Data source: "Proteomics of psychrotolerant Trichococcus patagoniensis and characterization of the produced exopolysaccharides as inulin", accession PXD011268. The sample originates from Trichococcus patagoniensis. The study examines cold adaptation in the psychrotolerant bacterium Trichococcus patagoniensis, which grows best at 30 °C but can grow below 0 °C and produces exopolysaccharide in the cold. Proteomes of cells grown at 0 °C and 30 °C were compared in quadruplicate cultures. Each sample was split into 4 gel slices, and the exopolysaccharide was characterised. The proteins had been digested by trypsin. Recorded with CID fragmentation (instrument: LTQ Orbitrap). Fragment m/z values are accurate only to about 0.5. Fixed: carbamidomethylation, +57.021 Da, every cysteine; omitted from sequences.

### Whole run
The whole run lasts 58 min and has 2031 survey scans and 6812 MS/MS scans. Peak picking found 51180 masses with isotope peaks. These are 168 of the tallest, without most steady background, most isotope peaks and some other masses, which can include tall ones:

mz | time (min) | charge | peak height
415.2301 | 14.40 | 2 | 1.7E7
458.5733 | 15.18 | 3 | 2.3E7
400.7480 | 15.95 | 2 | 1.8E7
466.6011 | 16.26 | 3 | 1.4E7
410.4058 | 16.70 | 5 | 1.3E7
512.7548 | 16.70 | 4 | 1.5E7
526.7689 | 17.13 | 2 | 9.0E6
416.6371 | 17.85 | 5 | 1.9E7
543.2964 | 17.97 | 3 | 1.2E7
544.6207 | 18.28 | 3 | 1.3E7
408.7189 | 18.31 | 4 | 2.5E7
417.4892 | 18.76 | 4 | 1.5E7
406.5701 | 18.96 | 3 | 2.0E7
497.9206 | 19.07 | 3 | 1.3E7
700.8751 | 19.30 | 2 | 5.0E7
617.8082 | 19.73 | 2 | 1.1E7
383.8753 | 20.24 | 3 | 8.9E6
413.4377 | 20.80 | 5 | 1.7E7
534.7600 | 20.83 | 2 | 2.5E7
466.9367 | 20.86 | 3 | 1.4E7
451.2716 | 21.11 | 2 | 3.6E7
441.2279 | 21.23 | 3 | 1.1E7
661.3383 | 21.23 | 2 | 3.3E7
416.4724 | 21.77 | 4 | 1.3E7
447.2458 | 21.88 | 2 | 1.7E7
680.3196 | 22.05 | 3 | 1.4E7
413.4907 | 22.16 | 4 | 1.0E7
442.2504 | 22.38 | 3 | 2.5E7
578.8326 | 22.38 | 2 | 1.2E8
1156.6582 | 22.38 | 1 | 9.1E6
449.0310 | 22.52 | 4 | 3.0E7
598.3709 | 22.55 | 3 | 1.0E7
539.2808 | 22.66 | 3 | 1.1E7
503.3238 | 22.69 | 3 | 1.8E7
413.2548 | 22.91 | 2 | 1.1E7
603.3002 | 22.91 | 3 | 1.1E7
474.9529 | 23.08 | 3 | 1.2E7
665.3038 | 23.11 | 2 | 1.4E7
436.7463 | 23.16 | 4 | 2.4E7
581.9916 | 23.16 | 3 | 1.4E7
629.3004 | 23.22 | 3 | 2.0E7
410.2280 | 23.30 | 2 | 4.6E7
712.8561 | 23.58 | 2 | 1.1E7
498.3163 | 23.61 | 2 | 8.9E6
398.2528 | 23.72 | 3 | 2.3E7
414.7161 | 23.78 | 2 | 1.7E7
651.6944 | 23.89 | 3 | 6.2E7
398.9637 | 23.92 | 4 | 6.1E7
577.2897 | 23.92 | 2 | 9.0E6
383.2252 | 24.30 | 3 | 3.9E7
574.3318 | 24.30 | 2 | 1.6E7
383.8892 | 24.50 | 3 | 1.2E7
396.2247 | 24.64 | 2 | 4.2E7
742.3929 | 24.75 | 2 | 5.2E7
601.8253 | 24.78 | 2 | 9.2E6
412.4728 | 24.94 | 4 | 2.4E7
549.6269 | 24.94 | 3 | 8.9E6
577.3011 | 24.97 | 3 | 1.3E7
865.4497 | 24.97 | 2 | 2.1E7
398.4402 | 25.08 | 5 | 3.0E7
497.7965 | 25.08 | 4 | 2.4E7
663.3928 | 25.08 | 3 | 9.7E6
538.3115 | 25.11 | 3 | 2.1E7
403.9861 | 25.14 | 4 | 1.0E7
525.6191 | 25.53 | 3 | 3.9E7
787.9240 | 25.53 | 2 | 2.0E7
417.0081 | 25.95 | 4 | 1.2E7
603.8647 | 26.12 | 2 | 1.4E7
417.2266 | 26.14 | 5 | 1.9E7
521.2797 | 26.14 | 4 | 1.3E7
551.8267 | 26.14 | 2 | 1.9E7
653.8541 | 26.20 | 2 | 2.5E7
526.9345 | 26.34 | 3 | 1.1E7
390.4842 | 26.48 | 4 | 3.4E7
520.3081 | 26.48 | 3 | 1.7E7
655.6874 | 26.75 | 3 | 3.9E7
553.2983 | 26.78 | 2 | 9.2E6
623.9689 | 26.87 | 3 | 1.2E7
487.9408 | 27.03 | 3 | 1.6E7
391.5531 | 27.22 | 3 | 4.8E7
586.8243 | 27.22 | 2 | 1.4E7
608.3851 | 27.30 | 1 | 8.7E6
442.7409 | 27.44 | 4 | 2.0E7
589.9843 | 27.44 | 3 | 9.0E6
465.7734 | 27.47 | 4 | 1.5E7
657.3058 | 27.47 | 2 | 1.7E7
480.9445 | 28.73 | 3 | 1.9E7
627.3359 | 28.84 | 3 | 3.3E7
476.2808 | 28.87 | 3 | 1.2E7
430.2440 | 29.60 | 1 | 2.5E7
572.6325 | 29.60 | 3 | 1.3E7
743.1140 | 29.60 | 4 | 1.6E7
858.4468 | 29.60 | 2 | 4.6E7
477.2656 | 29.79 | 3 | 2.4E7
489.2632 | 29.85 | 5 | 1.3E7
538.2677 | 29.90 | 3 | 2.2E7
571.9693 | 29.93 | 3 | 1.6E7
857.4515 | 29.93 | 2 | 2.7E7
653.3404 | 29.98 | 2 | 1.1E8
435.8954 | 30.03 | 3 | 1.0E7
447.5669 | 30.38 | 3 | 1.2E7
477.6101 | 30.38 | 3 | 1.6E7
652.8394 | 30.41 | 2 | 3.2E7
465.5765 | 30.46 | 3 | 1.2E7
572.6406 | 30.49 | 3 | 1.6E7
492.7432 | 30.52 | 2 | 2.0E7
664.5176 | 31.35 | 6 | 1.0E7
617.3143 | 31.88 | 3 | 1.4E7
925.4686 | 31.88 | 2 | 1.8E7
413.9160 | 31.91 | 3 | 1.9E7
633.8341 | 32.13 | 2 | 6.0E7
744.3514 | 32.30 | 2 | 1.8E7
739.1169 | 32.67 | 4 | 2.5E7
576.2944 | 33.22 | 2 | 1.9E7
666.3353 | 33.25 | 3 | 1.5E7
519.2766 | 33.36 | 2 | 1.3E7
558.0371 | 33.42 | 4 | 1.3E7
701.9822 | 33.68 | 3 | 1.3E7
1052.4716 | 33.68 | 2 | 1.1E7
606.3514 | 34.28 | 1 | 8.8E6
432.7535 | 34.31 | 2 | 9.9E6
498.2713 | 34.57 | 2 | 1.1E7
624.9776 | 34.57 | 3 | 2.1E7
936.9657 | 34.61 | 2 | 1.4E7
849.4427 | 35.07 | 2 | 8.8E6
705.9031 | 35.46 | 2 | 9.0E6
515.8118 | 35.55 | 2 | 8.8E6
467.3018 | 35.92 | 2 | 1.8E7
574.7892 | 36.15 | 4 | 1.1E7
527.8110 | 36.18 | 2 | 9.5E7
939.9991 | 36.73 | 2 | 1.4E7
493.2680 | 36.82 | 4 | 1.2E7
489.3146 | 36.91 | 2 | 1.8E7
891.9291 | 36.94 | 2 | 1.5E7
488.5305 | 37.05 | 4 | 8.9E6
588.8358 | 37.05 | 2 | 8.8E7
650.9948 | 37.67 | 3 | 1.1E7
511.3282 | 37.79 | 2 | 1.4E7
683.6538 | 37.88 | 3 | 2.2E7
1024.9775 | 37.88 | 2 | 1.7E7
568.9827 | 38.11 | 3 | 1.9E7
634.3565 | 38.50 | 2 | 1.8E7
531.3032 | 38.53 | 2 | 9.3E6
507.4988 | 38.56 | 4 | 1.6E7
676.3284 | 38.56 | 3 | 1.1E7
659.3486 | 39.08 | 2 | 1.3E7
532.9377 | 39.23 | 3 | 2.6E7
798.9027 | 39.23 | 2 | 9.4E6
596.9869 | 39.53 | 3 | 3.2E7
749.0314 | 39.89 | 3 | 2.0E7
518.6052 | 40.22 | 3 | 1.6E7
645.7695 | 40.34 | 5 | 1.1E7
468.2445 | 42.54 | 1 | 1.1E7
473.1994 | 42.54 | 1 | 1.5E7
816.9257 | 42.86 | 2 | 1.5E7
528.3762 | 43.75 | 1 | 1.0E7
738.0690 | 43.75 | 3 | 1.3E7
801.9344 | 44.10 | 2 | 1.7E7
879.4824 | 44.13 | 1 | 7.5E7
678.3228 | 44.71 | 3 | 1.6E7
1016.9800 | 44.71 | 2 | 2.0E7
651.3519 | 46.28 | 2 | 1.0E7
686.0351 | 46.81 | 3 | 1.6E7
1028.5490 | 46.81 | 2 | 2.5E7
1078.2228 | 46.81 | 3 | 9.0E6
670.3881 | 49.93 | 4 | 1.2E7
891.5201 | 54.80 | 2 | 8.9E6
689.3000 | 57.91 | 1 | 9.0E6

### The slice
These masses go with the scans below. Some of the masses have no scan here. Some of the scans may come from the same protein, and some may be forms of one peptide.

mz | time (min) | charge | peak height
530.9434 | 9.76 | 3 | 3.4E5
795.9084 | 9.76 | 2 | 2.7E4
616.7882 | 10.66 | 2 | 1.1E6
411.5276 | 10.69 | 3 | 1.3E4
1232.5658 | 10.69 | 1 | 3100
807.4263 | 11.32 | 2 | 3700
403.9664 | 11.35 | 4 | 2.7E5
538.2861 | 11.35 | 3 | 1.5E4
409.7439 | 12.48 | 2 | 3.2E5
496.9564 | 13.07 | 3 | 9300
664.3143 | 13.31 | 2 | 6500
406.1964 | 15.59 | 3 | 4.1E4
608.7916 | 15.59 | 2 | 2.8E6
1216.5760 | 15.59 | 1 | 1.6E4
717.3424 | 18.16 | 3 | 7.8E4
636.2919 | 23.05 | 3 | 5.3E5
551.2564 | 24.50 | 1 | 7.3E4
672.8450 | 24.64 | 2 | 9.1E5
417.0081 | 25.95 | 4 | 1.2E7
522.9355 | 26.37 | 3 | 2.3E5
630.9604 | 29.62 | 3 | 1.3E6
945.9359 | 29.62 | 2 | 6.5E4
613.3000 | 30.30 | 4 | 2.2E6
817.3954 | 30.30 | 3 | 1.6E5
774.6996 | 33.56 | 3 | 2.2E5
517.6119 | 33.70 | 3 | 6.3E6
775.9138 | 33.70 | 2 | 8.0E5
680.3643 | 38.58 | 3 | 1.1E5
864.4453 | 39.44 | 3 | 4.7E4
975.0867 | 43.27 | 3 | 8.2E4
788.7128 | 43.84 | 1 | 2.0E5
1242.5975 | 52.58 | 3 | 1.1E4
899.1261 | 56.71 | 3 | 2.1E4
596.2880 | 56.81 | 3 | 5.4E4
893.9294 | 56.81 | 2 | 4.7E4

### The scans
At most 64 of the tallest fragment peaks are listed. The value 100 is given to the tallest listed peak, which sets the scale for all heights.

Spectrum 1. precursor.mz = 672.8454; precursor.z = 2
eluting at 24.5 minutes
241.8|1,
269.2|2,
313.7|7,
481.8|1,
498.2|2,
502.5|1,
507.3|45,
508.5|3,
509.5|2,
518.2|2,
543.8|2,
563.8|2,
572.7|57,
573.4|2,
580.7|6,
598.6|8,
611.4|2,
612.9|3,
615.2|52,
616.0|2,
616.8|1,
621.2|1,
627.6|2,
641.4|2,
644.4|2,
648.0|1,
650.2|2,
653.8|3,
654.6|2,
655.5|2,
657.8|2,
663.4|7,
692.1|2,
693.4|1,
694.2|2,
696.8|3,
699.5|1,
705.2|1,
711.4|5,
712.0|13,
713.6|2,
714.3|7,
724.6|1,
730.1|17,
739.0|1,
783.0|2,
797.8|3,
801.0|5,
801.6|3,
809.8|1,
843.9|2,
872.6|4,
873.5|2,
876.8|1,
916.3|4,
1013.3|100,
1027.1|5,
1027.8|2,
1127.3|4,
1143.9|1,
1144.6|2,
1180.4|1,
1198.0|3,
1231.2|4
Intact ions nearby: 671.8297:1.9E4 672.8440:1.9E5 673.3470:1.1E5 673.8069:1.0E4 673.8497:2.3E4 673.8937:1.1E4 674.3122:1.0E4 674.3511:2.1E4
Potential peptides:
  ISMPDSVPSNVAK	very high
Fragment annotation: 615.2 is y(6), 714.3 is y(7), 916.3 is y(9), 1013.3 is y(10), 507.3 is y(10)++, 572.7 is y(11)++, 730.1 is b(7), 712.0 is b(7)-H2O, 616.0 is y(6) M+1

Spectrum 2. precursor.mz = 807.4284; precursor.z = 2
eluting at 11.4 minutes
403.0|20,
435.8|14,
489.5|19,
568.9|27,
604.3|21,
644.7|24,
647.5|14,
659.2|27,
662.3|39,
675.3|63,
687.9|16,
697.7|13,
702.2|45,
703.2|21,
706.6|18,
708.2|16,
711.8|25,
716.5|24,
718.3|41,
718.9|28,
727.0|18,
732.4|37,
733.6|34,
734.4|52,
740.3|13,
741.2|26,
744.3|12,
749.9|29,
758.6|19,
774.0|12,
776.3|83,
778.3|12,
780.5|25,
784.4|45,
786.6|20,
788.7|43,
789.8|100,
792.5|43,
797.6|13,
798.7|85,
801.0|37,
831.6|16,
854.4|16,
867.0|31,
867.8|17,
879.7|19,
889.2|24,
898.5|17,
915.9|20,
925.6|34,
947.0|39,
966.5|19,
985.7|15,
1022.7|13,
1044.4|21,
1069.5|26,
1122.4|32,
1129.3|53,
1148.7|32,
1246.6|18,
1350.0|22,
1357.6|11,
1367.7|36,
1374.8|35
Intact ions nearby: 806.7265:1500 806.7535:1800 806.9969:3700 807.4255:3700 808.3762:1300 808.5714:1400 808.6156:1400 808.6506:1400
Potential peptides:
  THGSADKVAVYHTVK as its M+1 isotope	very high
Fragment annotation: 1044.4 is y(9), 659.2 is y(12)++, 687.9 is y(13)++, 568.9 is b(6), 867.0 is b(9), 1129.3 is b(11), 797.6 is precursor-H2O++

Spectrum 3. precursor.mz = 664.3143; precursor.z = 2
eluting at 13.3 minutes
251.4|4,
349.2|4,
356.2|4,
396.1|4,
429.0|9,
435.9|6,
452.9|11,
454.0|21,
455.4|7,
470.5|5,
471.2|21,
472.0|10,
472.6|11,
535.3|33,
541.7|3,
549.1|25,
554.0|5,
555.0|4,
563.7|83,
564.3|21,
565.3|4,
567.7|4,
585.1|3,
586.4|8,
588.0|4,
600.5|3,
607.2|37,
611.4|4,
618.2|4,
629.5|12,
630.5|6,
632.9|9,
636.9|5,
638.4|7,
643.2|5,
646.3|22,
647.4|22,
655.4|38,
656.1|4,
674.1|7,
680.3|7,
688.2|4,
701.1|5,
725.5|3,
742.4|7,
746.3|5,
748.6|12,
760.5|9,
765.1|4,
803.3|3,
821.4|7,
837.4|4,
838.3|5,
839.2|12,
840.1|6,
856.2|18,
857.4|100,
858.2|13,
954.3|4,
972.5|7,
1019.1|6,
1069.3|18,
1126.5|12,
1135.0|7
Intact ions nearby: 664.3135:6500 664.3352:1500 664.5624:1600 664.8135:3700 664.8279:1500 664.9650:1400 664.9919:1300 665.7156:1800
Potential peptides:
  NSGPDPSSNPSLR	very high
Fragment annotation: 586.4 is y(5), 760.5 is y(7), 857.4 is y(8), 972.5 is y(9), 1069.3 is y(10), 535.3 is y(10)++, 1126.5 is y(11), 563.7 is y(11)++, 607.2 is y(12)++, 356.2 is b(4), 471.2 is b(5), 856.2 is b(9), 454.0 is b(5)-NH3, 838.3 is b(9)-H2O, 839.2 is b(9)-NH3, 655.4 is precursor-H2O++, 840.1 is b(9)-NH3 M+1, 858.2 is y(8) M+1

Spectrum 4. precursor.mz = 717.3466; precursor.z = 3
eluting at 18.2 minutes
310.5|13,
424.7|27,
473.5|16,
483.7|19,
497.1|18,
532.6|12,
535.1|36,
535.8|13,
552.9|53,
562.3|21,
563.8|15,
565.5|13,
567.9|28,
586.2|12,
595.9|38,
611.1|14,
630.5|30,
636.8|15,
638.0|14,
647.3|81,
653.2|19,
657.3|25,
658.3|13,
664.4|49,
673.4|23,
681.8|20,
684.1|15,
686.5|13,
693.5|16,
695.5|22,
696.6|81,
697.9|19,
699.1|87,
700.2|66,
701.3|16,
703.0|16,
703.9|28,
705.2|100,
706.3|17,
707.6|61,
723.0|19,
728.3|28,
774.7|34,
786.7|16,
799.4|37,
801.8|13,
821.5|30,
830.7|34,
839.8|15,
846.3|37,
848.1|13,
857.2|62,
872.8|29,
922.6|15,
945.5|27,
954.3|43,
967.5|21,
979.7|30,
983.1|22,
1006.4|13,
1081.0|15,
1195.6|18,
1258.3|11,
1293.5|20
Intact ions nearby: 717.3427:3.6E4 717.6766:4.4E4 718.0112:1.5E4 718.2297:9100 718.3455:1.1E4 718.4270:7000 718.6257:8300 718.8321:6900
Against scan 3, the neutral mass is about 822.40 Da heavier. Recurring here: that scan's y(5), y(8), y(10)++ and y(11)++. Moved by the same mass: scan 3's b(5) to 1293.5 (b(12) here).
Potential peptides:
  EIYM[+15.9949]AAKNSGPDPSSNPSLR	very high
Fragment annotation: 586.2 is y(5), 673.4 is y(6), 857.2 is y(8), 535.8 is y(10)++, 563.8 is y(11)++, 664.4 is y(13)++, 728.3 is y(14)++, 799.4 is y(16)++, 872.8 is y(17)++, 954.3 is y(18)++, 636.8 is y(18)+++, 1293.5 is b(12), 647.3 is b(12)++, 839.8 is b(16)++, 979.7 is b(19)-H2O++

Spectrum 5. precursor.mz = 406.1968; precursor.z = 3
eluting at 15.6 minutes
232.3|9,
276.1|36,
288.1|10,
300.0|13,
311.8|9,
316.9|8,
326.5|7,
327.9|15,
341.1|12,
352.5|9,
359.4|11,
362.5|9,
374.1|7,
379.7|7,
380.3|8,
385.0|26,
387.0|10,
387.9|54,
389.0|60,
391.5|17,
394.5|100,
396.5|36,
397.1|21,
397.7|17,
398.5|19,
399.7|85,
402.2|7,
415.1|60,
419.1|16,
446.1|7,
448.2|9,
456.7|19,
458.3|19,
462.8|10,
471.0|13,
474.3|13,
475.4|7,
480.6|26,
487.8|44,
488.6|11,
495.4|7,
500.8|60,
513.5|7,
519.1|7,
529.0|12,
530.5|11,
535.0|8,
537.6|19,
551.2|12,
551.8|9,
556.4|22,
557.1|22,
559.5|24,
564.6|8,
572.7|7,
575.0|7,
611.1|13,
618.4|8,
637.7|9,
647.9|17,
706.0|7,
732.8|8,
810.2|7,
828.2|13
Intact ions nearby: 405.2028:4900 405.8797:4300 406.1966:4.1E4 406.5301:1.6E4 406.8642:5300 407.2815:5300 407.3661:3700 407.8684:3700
Potential peptides:
  AANMPNDNITR	very high
Fragment annotation: 276.1 is y(2), 389.0 is y(3), 415.1 is y(7)++, 480.6 is y(8)++, 537.6 is y(9)++, 387.9 is b(4), 300.0 is b(6)++, 828.2 is b(8), 471.0 is b(9)++, 810.2 is b(8)-H2O

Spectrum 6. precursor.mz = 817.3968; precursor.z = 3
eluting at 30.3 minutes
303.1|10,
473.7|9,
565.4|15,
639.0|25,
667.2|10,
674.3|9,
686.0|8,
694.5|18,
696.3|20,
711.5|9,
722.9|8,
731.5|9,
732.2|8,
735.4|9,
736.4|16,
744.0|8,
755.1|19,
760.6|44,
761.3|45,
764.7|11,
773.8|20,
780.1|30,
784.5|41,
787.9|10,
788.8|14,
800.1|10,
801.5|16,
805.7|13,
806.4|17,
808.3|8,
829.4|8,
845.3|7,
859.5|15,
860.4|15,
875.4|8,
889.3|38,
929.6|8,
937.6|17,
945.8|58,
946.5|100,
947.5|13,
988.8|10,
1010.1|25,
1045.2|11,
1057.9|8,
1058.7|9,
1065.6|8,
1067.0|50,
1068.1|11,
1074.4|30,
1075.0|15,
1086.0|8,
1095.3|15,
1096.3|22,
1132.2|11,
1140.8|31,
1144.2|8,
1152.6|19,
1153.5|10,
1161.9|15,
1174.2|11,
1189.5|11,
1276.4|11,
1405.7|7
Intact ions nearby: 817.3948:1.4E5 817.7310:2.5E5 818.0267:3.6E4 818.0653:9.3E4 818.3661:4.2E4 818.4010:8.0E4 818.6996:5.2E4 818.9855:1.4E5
Potential peptides:
  VAFNKNGGSLGESGSVSYMFDRK	very high
Fragment annotation: 303.1 is y(2), 565.4 is y(4), 696.3 is y(5), 859.5 is y(6), 946.5 is y(7), 1189.5 is y(10), 639.0 is y(11)++, 732.2 is y(13)++, 788.8 is y(14)++, 889.3 is y(17)++, 945.8 is y(18)++, 1010.1 is y(19)++, 1067.0 is y(20)++, 1140.8 is y(21)++, 784.5 is y(22)+++, 674.3 is b(6), 731.5 is b(7), 875.4 is b(9), 1074.4 is b(21)++, 1152.6 is b(22)++, 929.6 is y(7)-NH3, 722.9 is y(13)-H2O++, 744.0 is b(16)-H2O++, 1065.6 is b(21)-H2O++, 694.5 is b(15)-H2O++ or y(12)-H2O++, 947.5 is y(7) M+1

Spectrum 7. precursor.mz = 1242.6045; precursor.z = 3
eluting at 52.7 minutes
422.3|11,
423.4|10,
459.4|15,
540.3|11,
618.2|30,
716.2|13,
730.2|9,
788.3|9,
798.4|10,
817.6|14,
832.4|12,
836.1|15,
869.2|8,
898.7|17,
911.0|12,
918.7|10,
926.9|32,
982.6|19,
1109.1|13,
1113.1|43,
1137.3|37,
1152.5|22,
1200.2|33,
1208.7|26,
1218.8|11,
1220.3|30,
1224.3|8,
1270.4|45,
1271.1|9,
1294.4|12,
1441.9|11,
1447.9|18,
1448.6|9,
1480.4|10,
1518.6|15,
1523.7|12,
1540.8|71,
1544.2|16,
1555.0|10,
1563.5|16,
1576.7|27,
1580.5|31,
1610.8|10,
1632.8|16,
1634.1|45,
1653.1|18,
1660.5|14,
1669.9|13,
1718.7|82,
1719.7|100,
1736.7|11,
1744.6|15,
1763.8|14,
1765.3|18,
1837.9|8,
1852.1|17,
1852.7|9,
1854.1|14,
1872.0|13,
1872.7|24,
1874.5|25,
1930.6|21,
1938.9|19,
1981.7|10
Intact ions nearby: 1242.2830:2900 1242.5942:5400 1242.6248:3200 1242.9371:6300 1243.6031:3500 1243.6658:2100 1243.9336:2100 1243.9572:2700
Potential peptides:
  KATSAGEGENYEEITYEGYGPNGVAVLVHALTDNR as its M+1 isotope	high
Fragment annotation: 618.2 is y(5), 1137.3 is y(10), 1208.7 is y(11), 788.3 is y(15)++, 1632.8 is y(16), 898.7 is y(17)++, 1852.7 is y(18), 926.9 is y(18)++, 1447.9 is y(26)++, 1540.8 is y(28)++, 1634.1 is y(30)++, 1113.1 is y(31)+++, 1580.5 is b(15), 1872.7 is b(17), 1294.4 is b(25)++, 1518.6 is b(29)++, 1610.8 is b(31)++, 1718.7 is b(33)++, 982.6 is y(19)-H2O++, 1220.3 is b(12)-NH3, 1563.5 is b(15)-NH3

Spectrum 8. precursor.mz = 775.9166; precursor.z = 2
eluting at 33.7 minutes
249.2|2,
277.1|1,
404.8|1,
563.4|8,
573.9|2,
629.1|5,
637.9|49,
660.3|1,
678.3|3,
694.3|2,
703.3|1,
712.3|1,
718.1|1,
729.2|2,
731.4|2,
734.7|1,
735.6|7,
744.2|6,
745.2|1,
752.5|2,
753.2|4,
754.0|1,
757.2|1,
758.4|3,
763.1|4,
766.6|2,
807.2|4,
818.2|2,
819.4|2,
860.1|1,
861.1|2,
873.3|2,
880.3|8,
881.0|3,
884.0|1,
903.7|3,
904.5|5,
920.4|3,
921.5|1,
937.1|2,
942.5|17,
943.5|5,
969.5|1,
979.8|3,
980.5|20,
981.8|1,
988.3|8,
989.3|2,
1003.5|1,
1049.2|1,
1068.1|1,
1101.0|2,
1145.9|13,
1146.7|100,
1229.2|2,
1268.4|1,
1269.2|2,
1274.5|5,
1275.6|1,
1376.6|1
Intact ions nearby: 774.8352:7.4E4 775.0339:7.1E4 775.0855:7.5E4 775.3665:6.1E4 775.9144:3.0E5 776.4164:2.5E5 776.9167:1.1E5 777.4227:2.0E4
Potential peptides:
  YIKPELEDIQFR	very high
Fragment annotation: 563.4 is y(4), 678.3 is y(5), 807.2 is y(6), 920.4 is y(7), 1146.7 is y(9), 573.9 is y(9)++, 1274.5 is y(10), 637.9 is y(10)++, 744.2 is b(6), 988.3 is b(8), 745.2 is b(6) M+1, 921.5 is y(7) M+1, 989.3 is b(8) M+1, 1275.6 is y(10) M+1

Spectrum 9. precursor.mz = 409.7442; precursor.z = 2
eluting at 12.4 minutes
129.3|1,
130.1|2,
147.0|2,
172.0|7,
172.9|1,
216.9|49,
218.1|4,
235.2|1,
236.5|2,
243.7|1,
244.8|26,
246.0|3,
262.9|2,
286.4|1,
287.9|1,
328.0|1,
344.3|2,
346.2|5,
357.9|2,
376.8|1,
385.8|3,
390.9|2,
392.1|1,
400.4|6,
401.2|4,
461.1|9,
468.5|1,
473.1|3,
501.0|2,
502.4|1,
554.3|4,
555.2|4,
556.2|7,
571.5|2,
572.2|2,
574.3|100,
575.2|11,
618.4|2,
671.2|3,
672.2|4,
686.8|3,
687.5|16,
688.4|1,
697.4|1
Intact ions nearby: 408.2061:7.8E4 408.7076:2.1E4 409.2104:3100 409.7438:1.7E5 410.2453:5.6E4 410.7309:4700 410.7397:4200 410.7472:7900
Potential peptides:
  MIIDKAK	high
Fragment annotation: 147.0 is y(1), 346.2 is y(3), 461.1 is y(4), 574.3 is y(5), 687.5 is y(6), 344.3 is y(6)++, 244.8 is b(2), 357.9 is b(3), 473.1 is b(4), 672.2 is b(6), 556.2 is y(5)-H2O, 216.9 is a(2), 575.2 is y(5) M+1, 688.4 is y(6) M+1

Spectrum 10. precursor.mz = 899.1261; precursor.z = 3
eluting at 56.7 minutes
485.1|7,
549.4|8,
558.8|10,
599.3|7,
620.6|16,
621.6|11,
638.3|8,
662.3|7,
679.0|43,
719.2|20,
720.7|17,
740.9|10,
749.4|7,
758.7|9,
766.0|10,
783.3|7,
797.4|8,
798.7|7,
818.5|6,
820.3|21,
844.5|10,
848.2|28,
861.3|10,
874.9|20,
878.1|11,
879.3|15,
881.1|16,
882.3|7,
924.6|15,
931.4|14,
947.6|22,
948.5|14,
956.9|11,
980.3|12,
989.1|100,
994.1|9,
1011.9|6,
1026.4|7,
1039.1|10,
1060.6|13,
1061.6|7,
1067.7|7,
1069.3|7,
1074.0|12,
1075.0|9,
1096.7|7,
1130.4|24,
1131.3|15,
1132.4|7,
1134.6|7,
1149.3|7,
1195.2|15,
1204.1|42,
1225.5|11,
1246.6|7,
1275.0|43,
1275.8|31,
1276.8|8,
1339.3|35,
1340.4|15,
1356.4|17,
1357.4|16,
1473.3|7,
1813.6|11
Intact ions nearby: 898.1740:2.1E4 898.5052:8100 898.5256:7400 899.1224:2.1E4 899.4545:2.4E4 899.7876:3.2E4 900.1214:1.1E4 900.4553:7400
Potential peptides:
  MKIAVDAM[+31.9898]GGDFAPQAIVEGILM[+15.9949]AAK	very low
  M[+31.9898]KIAVDAMGGDFAPQAIVEGILM[+15.9949]AAK	very low
Fragment annotation (top candidate): 662.3 is y(6), 719.2 is y(7), 848.2 is y(8), 1060.6 is y(10), 1356.4 is y(13), 679.0 is y(13)++, 1339.3 is b(13), 783.3 is b(15)++, 818.5 is b(16)++, 874.9 is b(17)++, 924.6 is b(18)++, 989.1 is b(19)++, 1074.0 is b(21)++, 1130.4 is b(22)++, 1204.1 is b(23)++, 1275.0 is b(25)++, 980.3 is b(19)-NH3++ or b(19)-H2O++, 1061.6 is y(10) M+1, 1340.4 is b(13) M+1, 1357.4 is y(13) M+1

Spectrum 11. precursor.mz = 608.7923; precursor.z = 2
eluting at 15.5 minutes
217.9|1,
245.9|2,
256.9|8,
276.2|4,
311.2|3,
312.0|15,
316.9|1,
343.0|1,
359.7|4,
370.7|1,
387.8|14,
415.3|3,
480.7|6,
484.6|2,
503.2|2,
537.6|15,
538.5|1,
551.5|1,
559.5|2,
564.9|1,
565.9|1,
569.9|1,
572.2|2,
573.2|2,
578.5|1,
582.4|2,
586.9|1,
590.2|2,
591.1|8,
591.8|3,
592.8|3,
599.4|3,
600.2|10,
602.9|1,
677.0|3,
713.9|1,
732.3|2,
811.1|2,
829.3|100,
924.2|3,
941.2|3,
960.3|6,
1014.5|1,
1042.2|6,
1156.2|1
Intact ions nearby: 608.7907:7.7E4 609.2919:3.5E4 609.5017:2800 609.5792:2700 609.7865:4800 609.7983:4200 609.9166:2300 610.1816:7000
Same neutral mass as scan 5, at another charge and at about the same time. Recurring here: that scan's b(4), y(2), y(7)++, y(8)++ and y(9)++.
Potential peptides:
  AANMPNDNITR	very high
Fragment annotation: 276.2 is y(2), 503.2 is y(4), 732.3 is y(6), 829.3 is y(7), 415.3 is y(7)++, 960.3 is y(8), 480.7 is y(8)++, 537.6 is y(9)++, 256.9 is b(3), 387.8 is b(4), 599.4 is b(6), 941.2 is b(9), 1042.2 is b(10), 924.2 is b(9)-NH3

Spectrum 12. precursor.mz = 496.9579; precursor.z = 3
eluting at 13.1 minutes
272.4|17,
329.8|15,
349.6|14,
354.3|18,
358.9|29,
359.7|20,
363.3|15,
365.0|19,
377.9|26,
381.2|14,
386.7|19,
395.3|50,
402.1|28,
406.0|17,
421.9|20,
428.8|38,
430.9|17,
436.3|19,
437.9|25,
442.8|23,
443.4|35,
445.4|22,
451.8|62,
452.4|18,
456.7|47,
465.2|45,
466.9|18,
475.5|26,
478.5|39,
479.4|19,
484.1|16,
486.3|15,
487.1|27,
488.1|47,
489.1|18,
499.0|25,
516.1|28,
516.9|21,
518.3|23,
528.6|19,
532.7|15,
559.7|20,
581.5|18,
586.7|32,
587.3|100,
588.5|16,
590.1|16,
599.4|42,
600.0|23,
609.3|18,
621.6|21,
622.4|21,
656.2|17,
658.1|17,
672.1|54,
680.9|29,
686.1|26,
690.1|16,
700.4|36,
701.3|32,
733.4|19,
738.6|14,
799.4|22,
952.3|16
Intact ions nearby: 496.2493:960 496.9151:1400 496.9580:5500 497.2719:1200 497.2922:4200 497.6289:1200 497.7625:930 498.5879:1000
Potential peptides:
  KKQASM[+15.9949]VLAAQAVK	very high
Fragment annotation: 445.4 is y(4), 516.1 is y(5), 587.3 is y(6), 700.4 is y(7), 799.4 is y(8), 680.9 is y(13)++, 272.4 is b(5)++, 395.3 is b(7)++, 451.8 is b(8)++, 586.7 is b(11)++, 622.4 is b(12)++, 672.1 is b(13)++, 588.5 is y(6) M+1

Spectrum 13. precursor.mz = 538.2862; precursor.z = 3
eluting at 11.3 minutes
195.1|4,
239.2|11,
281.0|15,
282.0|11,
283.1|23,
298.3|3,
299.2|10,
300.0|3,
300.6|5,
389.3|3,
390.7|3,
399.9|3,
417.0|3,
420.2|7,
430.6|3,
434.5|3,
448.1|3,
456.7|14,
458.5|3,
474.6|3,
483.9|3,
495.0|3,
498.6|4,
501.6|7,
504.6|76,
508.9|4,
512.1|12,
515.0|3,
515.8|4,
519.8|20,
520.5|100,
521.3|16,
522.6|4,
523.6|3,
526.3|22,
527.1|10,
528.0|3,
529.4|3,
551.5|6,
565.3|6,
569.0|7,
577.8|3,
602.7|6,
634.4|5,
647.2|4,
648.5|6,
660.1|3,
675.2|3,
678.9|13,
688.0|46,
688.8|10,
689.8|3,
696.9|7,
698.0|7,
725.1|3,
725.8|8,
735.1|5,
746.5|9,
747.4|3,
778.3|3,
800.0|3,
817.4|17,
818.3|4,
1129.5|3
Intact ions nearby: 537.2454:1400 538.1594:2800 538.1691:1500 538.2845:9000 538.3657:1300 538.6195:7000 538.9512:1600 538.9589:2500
Potential peptides:
  THGSADKVAVYHTVK	very high
Fragment annotation: 647.2 is y(5), 746.5 is y(6), 817.4 is y(7), 688.0 is y(13)++, 504.6 is y(14)+++, 239.2 is b(2), 569.0 is b(6), 1129.5 is b(11), 565.3 is b(11)++, 456.7 is b(13)+++, 678.9 is y(13)-H2O++, 778.3 is b(8)-H2O, 747.4 is y(6) M+1, 818.3 is y(7) M+1

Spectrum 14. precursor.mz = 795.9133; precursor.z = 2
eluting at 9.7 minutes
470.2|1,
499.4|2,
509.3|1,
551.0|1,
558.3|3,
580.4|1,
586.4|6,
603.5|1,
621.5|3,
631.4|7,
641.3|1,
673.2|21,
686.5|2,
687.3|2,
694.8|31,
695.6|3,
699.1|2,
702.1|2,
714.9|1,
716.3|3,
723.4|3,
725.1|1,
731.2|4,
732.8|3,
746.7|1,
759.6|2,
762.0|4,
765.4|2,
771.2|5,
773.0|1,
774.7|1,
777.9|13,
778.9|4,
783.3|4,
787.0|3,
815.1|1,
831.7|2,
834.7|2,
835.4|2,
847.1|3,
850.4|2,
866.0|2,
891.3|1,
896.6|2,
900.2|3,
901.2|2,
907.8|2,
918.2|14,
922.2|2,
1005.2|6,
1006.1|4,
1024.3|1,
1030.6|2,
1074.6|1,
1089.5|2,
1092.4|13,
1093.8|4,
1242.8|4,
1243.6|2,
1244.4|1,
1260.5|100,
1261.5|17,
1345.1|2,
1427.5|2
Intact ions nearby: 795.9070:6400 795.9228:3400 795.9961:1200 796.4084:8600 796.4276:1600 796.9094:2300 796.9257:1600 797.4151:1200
Potential peptides:
  MAKPASSSSAPTQTVK	very high
Fragment annotation: 1092.4 is y(11), 1260.5 is y(13), 694.8 is y(14)++, 847.1 is b(9), 673.2 is b(7) or y(6), 918.2 is b(10) or y(9), 1261.5 is y(13) M+1

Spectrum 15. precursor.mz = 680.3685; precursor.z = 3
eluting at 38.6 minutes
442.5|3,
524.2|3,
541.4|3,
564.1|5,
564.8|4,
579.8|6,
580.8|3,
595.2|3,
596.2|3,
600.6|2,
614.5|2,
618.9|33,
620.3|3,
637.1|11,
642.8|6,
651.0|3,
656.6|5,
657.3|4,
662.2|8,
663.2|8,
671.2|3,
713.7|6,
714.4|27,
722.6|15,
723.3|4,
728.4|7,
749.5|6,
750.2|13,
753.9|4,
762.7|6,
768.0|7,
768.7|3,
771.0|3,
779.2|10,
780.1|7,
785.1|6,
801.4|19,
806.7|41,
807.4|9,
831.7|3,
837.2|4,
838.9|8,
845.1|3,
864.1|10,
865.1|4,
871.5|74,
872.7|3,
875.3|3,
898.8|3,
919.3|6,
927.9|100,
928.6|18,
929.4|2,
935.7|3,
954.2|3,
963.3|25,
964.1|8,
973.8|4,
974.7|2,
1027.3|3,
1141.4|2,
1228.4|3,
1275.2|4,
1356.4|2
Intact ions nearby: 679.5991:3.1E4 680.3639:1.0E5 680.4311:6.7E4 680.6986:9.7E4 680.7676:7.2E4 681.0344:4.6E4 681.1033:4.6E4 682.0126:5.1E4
Potential peptides:
  IAIENAAQSYVIADASKFK	very high
Fragment annotation: 714.4 is y(13)++, 750.2 is y(14)++, 806.7 is y(15)++, 871.5 is y(16)++, 927.9 is y(17)++, 618.9 is y(17)+++, 963.3 is y(18)++, 541.4 is b(5)

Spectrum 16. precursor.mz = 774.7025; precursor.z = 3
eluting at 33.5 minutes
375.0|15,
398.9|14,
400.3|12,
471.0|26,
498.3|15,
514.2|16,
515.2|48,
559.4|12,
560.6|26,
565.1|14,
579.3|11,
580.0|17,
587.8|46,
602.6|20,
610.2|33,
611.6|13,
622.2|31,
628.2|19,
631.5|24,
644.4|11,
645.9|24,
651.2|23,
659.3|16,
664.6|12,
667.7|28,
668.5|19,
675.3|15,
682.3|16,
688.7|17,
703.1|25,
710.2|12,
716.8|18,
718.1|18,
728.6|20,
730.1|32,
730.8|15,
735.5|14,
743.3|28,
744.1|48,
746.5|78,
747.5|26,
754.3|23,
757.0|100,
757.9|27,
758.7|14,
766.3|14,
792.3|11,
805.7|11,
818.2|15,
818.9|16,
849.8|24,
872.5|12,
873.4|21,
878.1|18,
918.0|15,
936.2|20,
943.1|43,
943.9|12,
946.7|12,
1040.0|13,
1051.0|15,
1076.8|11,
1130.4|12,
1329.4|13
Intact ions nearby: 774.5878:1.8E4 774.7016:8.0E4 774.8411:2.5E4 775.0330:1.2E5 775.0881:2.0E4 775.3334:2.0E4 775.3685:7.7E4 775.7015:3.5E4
Potential peptides:
  VAFNKNGGSLGESGSVSYMFDR	high
Fragment annotation: 818.2 is y(6), 667.7 is y(12)++, 1076.8 is y(20)++, 587.8 is b(12)++, 631.5 is b(13)++, 878.1 is b(18)++, 943.1 is b(19)++, 1130.4 is y(10)-H2O, 744.1 is b(16)-H2O++

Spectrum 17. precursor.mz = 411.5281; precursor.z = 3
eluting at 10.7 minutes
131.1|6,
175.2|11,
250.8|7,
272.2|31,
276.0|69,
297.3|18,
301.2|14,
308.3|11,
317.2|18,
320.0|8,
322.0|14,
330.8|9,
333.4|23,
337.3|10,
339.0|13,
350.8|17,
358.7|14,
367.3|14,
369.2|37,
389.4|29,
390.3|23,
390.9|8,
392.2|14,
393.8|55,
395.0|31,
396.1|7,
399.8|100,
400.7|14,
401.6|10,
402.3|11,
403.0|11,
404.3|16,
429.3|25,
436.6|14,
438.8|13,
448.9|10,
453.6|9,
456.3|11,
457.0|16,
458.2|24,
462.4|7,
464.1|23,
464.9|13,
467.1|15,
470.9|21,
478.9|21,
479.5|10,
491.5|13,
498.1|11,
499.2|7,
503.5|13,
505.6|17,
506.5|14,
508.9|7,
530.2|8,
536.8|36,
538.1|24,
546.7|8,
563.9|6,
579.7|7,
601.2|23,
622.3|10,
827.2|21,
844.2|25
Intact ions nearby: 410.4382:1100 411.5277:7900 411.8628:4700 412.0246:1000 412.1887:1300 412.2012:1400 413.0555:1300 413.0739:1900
Against scan 5, this peptide measures about 15.99 Da heavier. Recurring here: that scan's y(2) and y(3). Moved by the same mass, divided by the ion's charge: scan 5's b(4) to 404.3, b(6)++ to 308.3, b(8) to 844.2.
Potential peptides:
  AANM[+15.9949]PNDNITR	very high
Fragment annotation: 175.2 is y(1), 276.0 is y(2), 389.4 is y(3), 404.3 is b(4), 308.3 is b(6)++, 844.2 is b(8), 536.8 is y(9)-H2O++

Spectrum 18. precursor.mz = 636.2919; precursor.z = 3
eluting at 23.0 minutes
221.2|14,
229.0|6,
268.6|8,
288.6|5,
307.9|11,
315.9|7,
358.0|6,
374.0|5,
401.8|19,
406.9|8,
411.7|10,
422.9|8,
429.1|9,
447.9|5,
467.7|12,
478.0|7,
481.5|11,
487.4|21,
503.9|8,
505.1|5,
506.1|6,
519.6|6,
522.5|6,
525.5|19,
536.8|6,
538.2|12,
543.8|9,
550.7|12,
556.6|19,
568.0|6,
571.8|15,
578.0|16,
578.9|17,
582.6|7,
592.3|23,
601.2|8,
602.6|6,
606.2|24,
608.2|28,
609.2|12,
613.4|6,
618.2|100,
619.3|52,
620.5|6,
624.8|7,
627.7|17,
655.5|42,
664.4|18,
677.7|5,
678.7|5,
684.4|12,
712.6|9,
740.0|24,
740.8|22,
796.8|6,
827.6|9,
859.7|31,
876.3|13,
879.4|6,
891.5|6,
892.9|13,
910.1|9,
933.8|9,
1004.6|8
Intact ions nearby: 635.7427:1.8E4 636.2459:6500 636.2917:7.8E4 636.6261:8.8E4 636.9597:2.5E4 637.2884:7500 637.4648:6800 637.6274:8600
Potential peptides:
  NGGSLGESGSVSYM[+15.9949]FDRK	high
Fragment annotation: 740.0 is y(13)++, 229.0 is b(3), 315.9 is b(4), 429.1 is b(5), 684.4 is b(8)-H2O

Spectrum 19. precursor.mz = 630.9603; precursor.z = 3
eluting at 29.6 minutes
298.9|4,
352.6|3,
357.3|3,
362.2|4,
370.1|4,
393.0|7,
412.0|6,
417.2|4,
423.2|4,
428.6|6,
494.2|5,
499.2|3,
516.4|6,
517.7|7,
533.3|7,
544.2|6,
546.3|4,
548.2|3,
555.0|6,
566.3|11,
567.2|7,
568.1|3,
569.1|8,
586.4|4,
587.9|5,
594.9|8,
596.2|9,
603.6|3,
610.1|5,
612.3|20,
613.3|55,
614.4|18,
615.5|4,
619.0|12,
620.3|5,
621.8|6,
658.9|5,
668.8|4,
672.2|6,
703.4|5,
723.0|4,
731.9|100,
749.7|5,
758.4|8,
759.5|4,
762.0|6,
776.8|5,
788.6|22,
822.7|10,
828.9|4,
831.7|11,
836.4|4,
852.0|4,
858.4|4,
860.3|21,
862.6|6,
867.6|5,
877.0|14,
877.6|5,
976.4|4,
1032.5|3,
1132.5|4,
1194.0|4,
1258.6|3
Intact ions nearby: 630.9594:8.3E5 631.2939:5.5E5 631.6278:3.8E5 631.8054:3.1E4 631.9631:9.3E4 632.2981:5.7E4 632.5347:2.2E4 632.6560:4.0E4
Potential peptides:
  NGGSLGESGSVSYMFDRK	very high
Fragment annotation: 1132.5 is y(9), 703.4 is y(12)++, 731.9 is y(13)++, 788.6 is y(14)++, 831.7 is y(15)++, 860.3 is y(16)++, 1032.5 is b(12)

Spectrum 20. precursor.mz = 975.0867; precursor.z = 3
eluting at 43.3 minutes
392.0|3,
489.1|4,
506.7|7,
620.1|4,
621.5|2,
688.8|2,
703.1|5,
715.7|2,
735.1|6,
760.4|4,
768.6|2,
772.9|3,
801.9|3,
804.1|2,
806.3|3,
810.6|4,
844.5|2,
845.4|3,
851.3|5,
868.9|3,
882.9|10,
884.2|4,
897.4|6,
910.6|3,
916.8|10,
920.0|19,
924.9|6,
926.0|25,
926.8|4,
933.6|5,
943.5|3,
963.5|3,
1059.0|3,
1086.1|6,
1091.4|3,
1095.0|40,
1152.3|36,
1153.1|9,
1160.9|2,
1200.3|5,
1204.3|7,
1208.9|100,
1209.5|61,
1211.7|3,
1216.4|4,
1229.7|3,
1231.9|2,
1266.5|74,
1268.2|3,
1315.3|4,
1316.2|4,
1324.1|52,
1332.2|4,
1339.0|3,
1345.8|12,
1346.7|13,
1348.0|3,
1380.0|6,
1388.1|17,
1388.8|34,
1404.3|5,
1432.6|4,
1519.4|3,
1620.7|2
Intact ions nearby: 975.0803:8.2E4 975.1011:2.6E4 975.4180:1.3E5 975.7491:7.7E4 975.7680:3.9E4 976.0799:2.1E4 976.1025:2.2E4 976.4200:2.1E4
Potential peptides:
  TMLEKLEDDDDVSEVFHNADLDDEE	very high
Fragment annotation: 392.0 is y(3), 620.1 is y(5), 735.1 is y(6), 920.0 is y(8), 1204.3 is y(10), 1519.4 is y(13), 760.4 is y(13)++, 1160.9 is y(20)++, 1345.8 is y(23)++, 845.4 is b(7), 1404.3 is b(12), 810.6 is b(14)++, 933.6 is b(16)++, 1095.0 is b(19)++, 1152.3 is b(20)++, 1208.9 is b(21)++, 1266.5 is b(22)++, 1324.1 is b(23)++, 882.9 is b(23)+++, 1388.8 is b(24)++, 926.0 is b(24)+++

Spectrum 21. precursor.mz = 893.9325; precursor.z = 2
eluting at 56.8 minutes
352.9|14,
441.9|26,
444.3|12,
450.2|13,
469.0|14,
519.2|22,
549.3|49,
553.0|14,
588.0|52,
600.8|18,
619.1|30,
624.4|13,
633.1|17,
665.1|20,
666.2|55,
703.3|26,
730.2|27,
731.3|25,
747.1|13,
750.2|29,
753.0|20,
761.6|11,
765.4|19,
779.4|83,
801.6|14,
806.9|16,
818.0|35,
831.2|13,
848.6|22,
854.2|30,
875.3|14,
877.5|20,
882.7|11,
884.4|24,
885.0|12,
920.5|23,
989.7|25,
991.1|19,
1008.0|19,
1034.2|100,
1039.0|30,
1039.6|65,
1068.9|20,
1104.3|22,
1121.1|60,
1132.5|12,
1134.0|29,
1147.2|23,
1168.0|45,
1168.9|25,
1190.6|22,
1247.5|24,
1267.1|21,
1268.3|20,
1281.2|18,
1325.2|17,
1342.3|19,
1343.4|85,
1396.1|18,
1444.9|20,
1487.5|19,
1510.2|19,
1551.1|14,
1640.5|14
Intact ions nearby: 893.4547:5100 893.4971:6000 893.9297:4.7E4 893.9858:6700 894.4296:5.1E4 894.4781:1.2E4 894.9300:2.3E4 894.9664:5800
Potential peptides:
  EFNDLEFLLFGDEAK	very high
Fragment annotation: 519.2 is y(5), 666.2 is y(6), 779.4 is y(7), 1039.6 is y(9), 619.1 is b(5), 1640.5 is b(14), 875.3 is y(8)-NH3, 730.2 is b(6)-H2O, 885.0 is precursor-H2O++

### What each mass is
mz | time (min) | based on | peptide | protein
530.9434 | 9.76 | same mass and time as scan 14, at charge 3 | MAKPASSSSAPTQTVK | yidC
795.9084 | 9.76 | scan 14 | MAKPASSSSAPTQTVK | yidC
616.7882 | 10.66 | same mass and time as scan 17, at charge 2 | AANM[+15.9949]PNDNITR | Probable transcriptional regulatory protein C8U37_109109 (A0A2T5IKK8)
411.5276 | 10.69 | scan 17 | AANM[+15.9949]PNDNITR | Probable transcriptional regulatory protein C8U37_109109 (A0A2T5IKK8)
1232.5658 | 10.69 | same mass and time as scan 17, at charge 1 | AANM[+15.9949]PNDNITR | Probable transcriptional regulatory protein C8U37_109109 (A0A2T5IKK8)
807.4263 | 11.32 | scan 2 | THGSADKVAVYHTVK as its M+1 isotope | plsX
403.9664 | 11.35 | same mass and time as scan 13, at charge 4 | THGSADKVAVYHTVK | plsX
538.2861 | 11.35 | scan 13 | THGSADKVAVYHTVK | plsX
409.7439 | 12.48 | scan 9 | MIIDKAK | Probable transcriptional regulatory protein C8U37_109109 (A0A2T5IKK8)
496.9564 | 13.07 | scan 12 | KKQASM[+15.9949]VLAAQAVK | plsX
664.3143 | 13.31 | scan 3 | NSGPDPSSNPSLR | Probable transcriptional regulatory protein C8U37_109109 (A0A2T5IKK8)
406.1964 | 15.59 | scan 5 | AANMPNDNITR | Probable transcriptional regulatory protein C8U37_109109 (A0A2T5IKK8)
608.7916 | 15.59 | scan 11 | AANMPNDNITR | Probable transcriptional regulatory protein C8U37_109109 (A0A2T5IKK8)
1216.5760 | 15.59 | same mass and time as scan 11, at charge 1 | AANMPNDNITR | Probable transcriptional regulatory protein C8U37_109109 (A0A2T5IKK8)
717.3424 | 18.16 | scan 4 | EIYM[+15.9949]AAKNSGPDPSSNPSLR | Probable transcriptional regulatory protein C8U37_109109 (A0A2T5IKK8)
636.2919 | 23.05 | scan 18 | NGGSLGESGSVSYM[+15.9949]FDRK | Probable transcriptional regulatory protein C8U37_109109 (A0A2T5IKK8)
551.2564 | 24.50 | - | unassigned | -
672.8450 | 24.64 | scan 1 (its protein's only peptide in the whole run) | ISMPDSVPSNVAK | Permease IIC component (A0A2T5IDA7) (rests on one peptide)
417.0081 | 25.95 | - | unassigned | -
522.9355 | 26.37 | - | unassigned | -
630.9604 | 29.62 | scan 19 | NGGSLGESGSVSYMFDRK | Probable transcriptional regulatory protein C8U37_109109 (A0A2T5IKK8)
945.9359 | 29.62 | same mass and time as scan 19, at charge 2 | NGGSLGESGSVSYMFDRK | Probable transcriptional regulatory protein C8U37_109109 (A0A2T5IKK8)
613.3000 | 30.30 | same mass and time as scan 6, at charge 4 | VAFNKNGGSLGESGSVSYMFDRK | Probable transcriptional regulatory protein C8U37_109109 (A0A2T5IKK8)
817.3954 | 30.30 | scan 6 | VAFNKNGGSLGESGSVSYMFDRK | Probable transcriptional regulatory protein C8U37_109109 (A0A2T5IKK8)
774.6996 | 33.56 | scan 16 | VAFNKNGGSLGESGSVSYMFDR | Probable transcriptional regulatory protein C8U37_109109 (A0A2T5IKK8)
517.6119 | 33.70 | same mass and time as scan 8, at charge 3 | YIKPELEDIQFR | yidC
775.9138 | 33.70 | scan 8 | YIKPELEDIQFR | yidC
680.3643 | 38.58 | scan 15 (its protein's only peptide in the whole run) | IAIENAAQSYVIADASKFK | DeoR family transcriptional regulator (A0A2T5I8A5) (rests on one peptide)
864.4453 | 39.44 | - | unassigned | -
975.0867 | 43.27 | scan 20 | TMLEKLEDDDDVSEVFHNADLDDEE | Probable transcriptional regulatory protein C8U37_109109 (A0A2T5IKK8)
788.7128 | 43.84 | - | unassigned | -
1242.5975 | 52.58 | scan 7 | KATSAGEGENYEEITYEGYGPNGVAVLVHALTDNR as its M+1 isotope | Probable transcriptional regulatory protein C8U37_109109 (A0A2T5IKK8)
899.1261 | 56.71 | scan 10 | MKIAVDAM[+31.9898]GGDFAPQAIVEGILM[+15.9949]AAK (only a guess) | plsX, if the peptide is right
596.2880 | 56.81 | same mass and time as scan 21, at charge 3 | EFNDLEFLLFGDEAK | plsX
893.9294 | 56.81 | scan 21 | EFNDLEFLLFGDEAK | plsX

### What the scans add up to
- Scans 2, 12, 13 and 21: 3 peptides of Phosphate acyltransferase (plsX, A0A2T5IAE9). These scans cover residues 27-41, 78-91 and 300-314 of its 346 residues. Scan 10 may belong here too.
- Scans 3, 4, 5, 6, 7, 9, 11, 16, 17, 18, 19 and 20: 9 peptides of Probable transcriptional regulatory protein C8U37_109109 (C8U37_109109, A0A2T5IKK8). These scans cover residues 31-68, 72-106, 115-137 and 221-245 of its 245 residues.
- Scans 8 and 14: 2 peptides of Membrane protein insertase YidC (yidC, A0A2T5ILF0). These scans cover residues 95-106 and 274-289 of its 312 residues.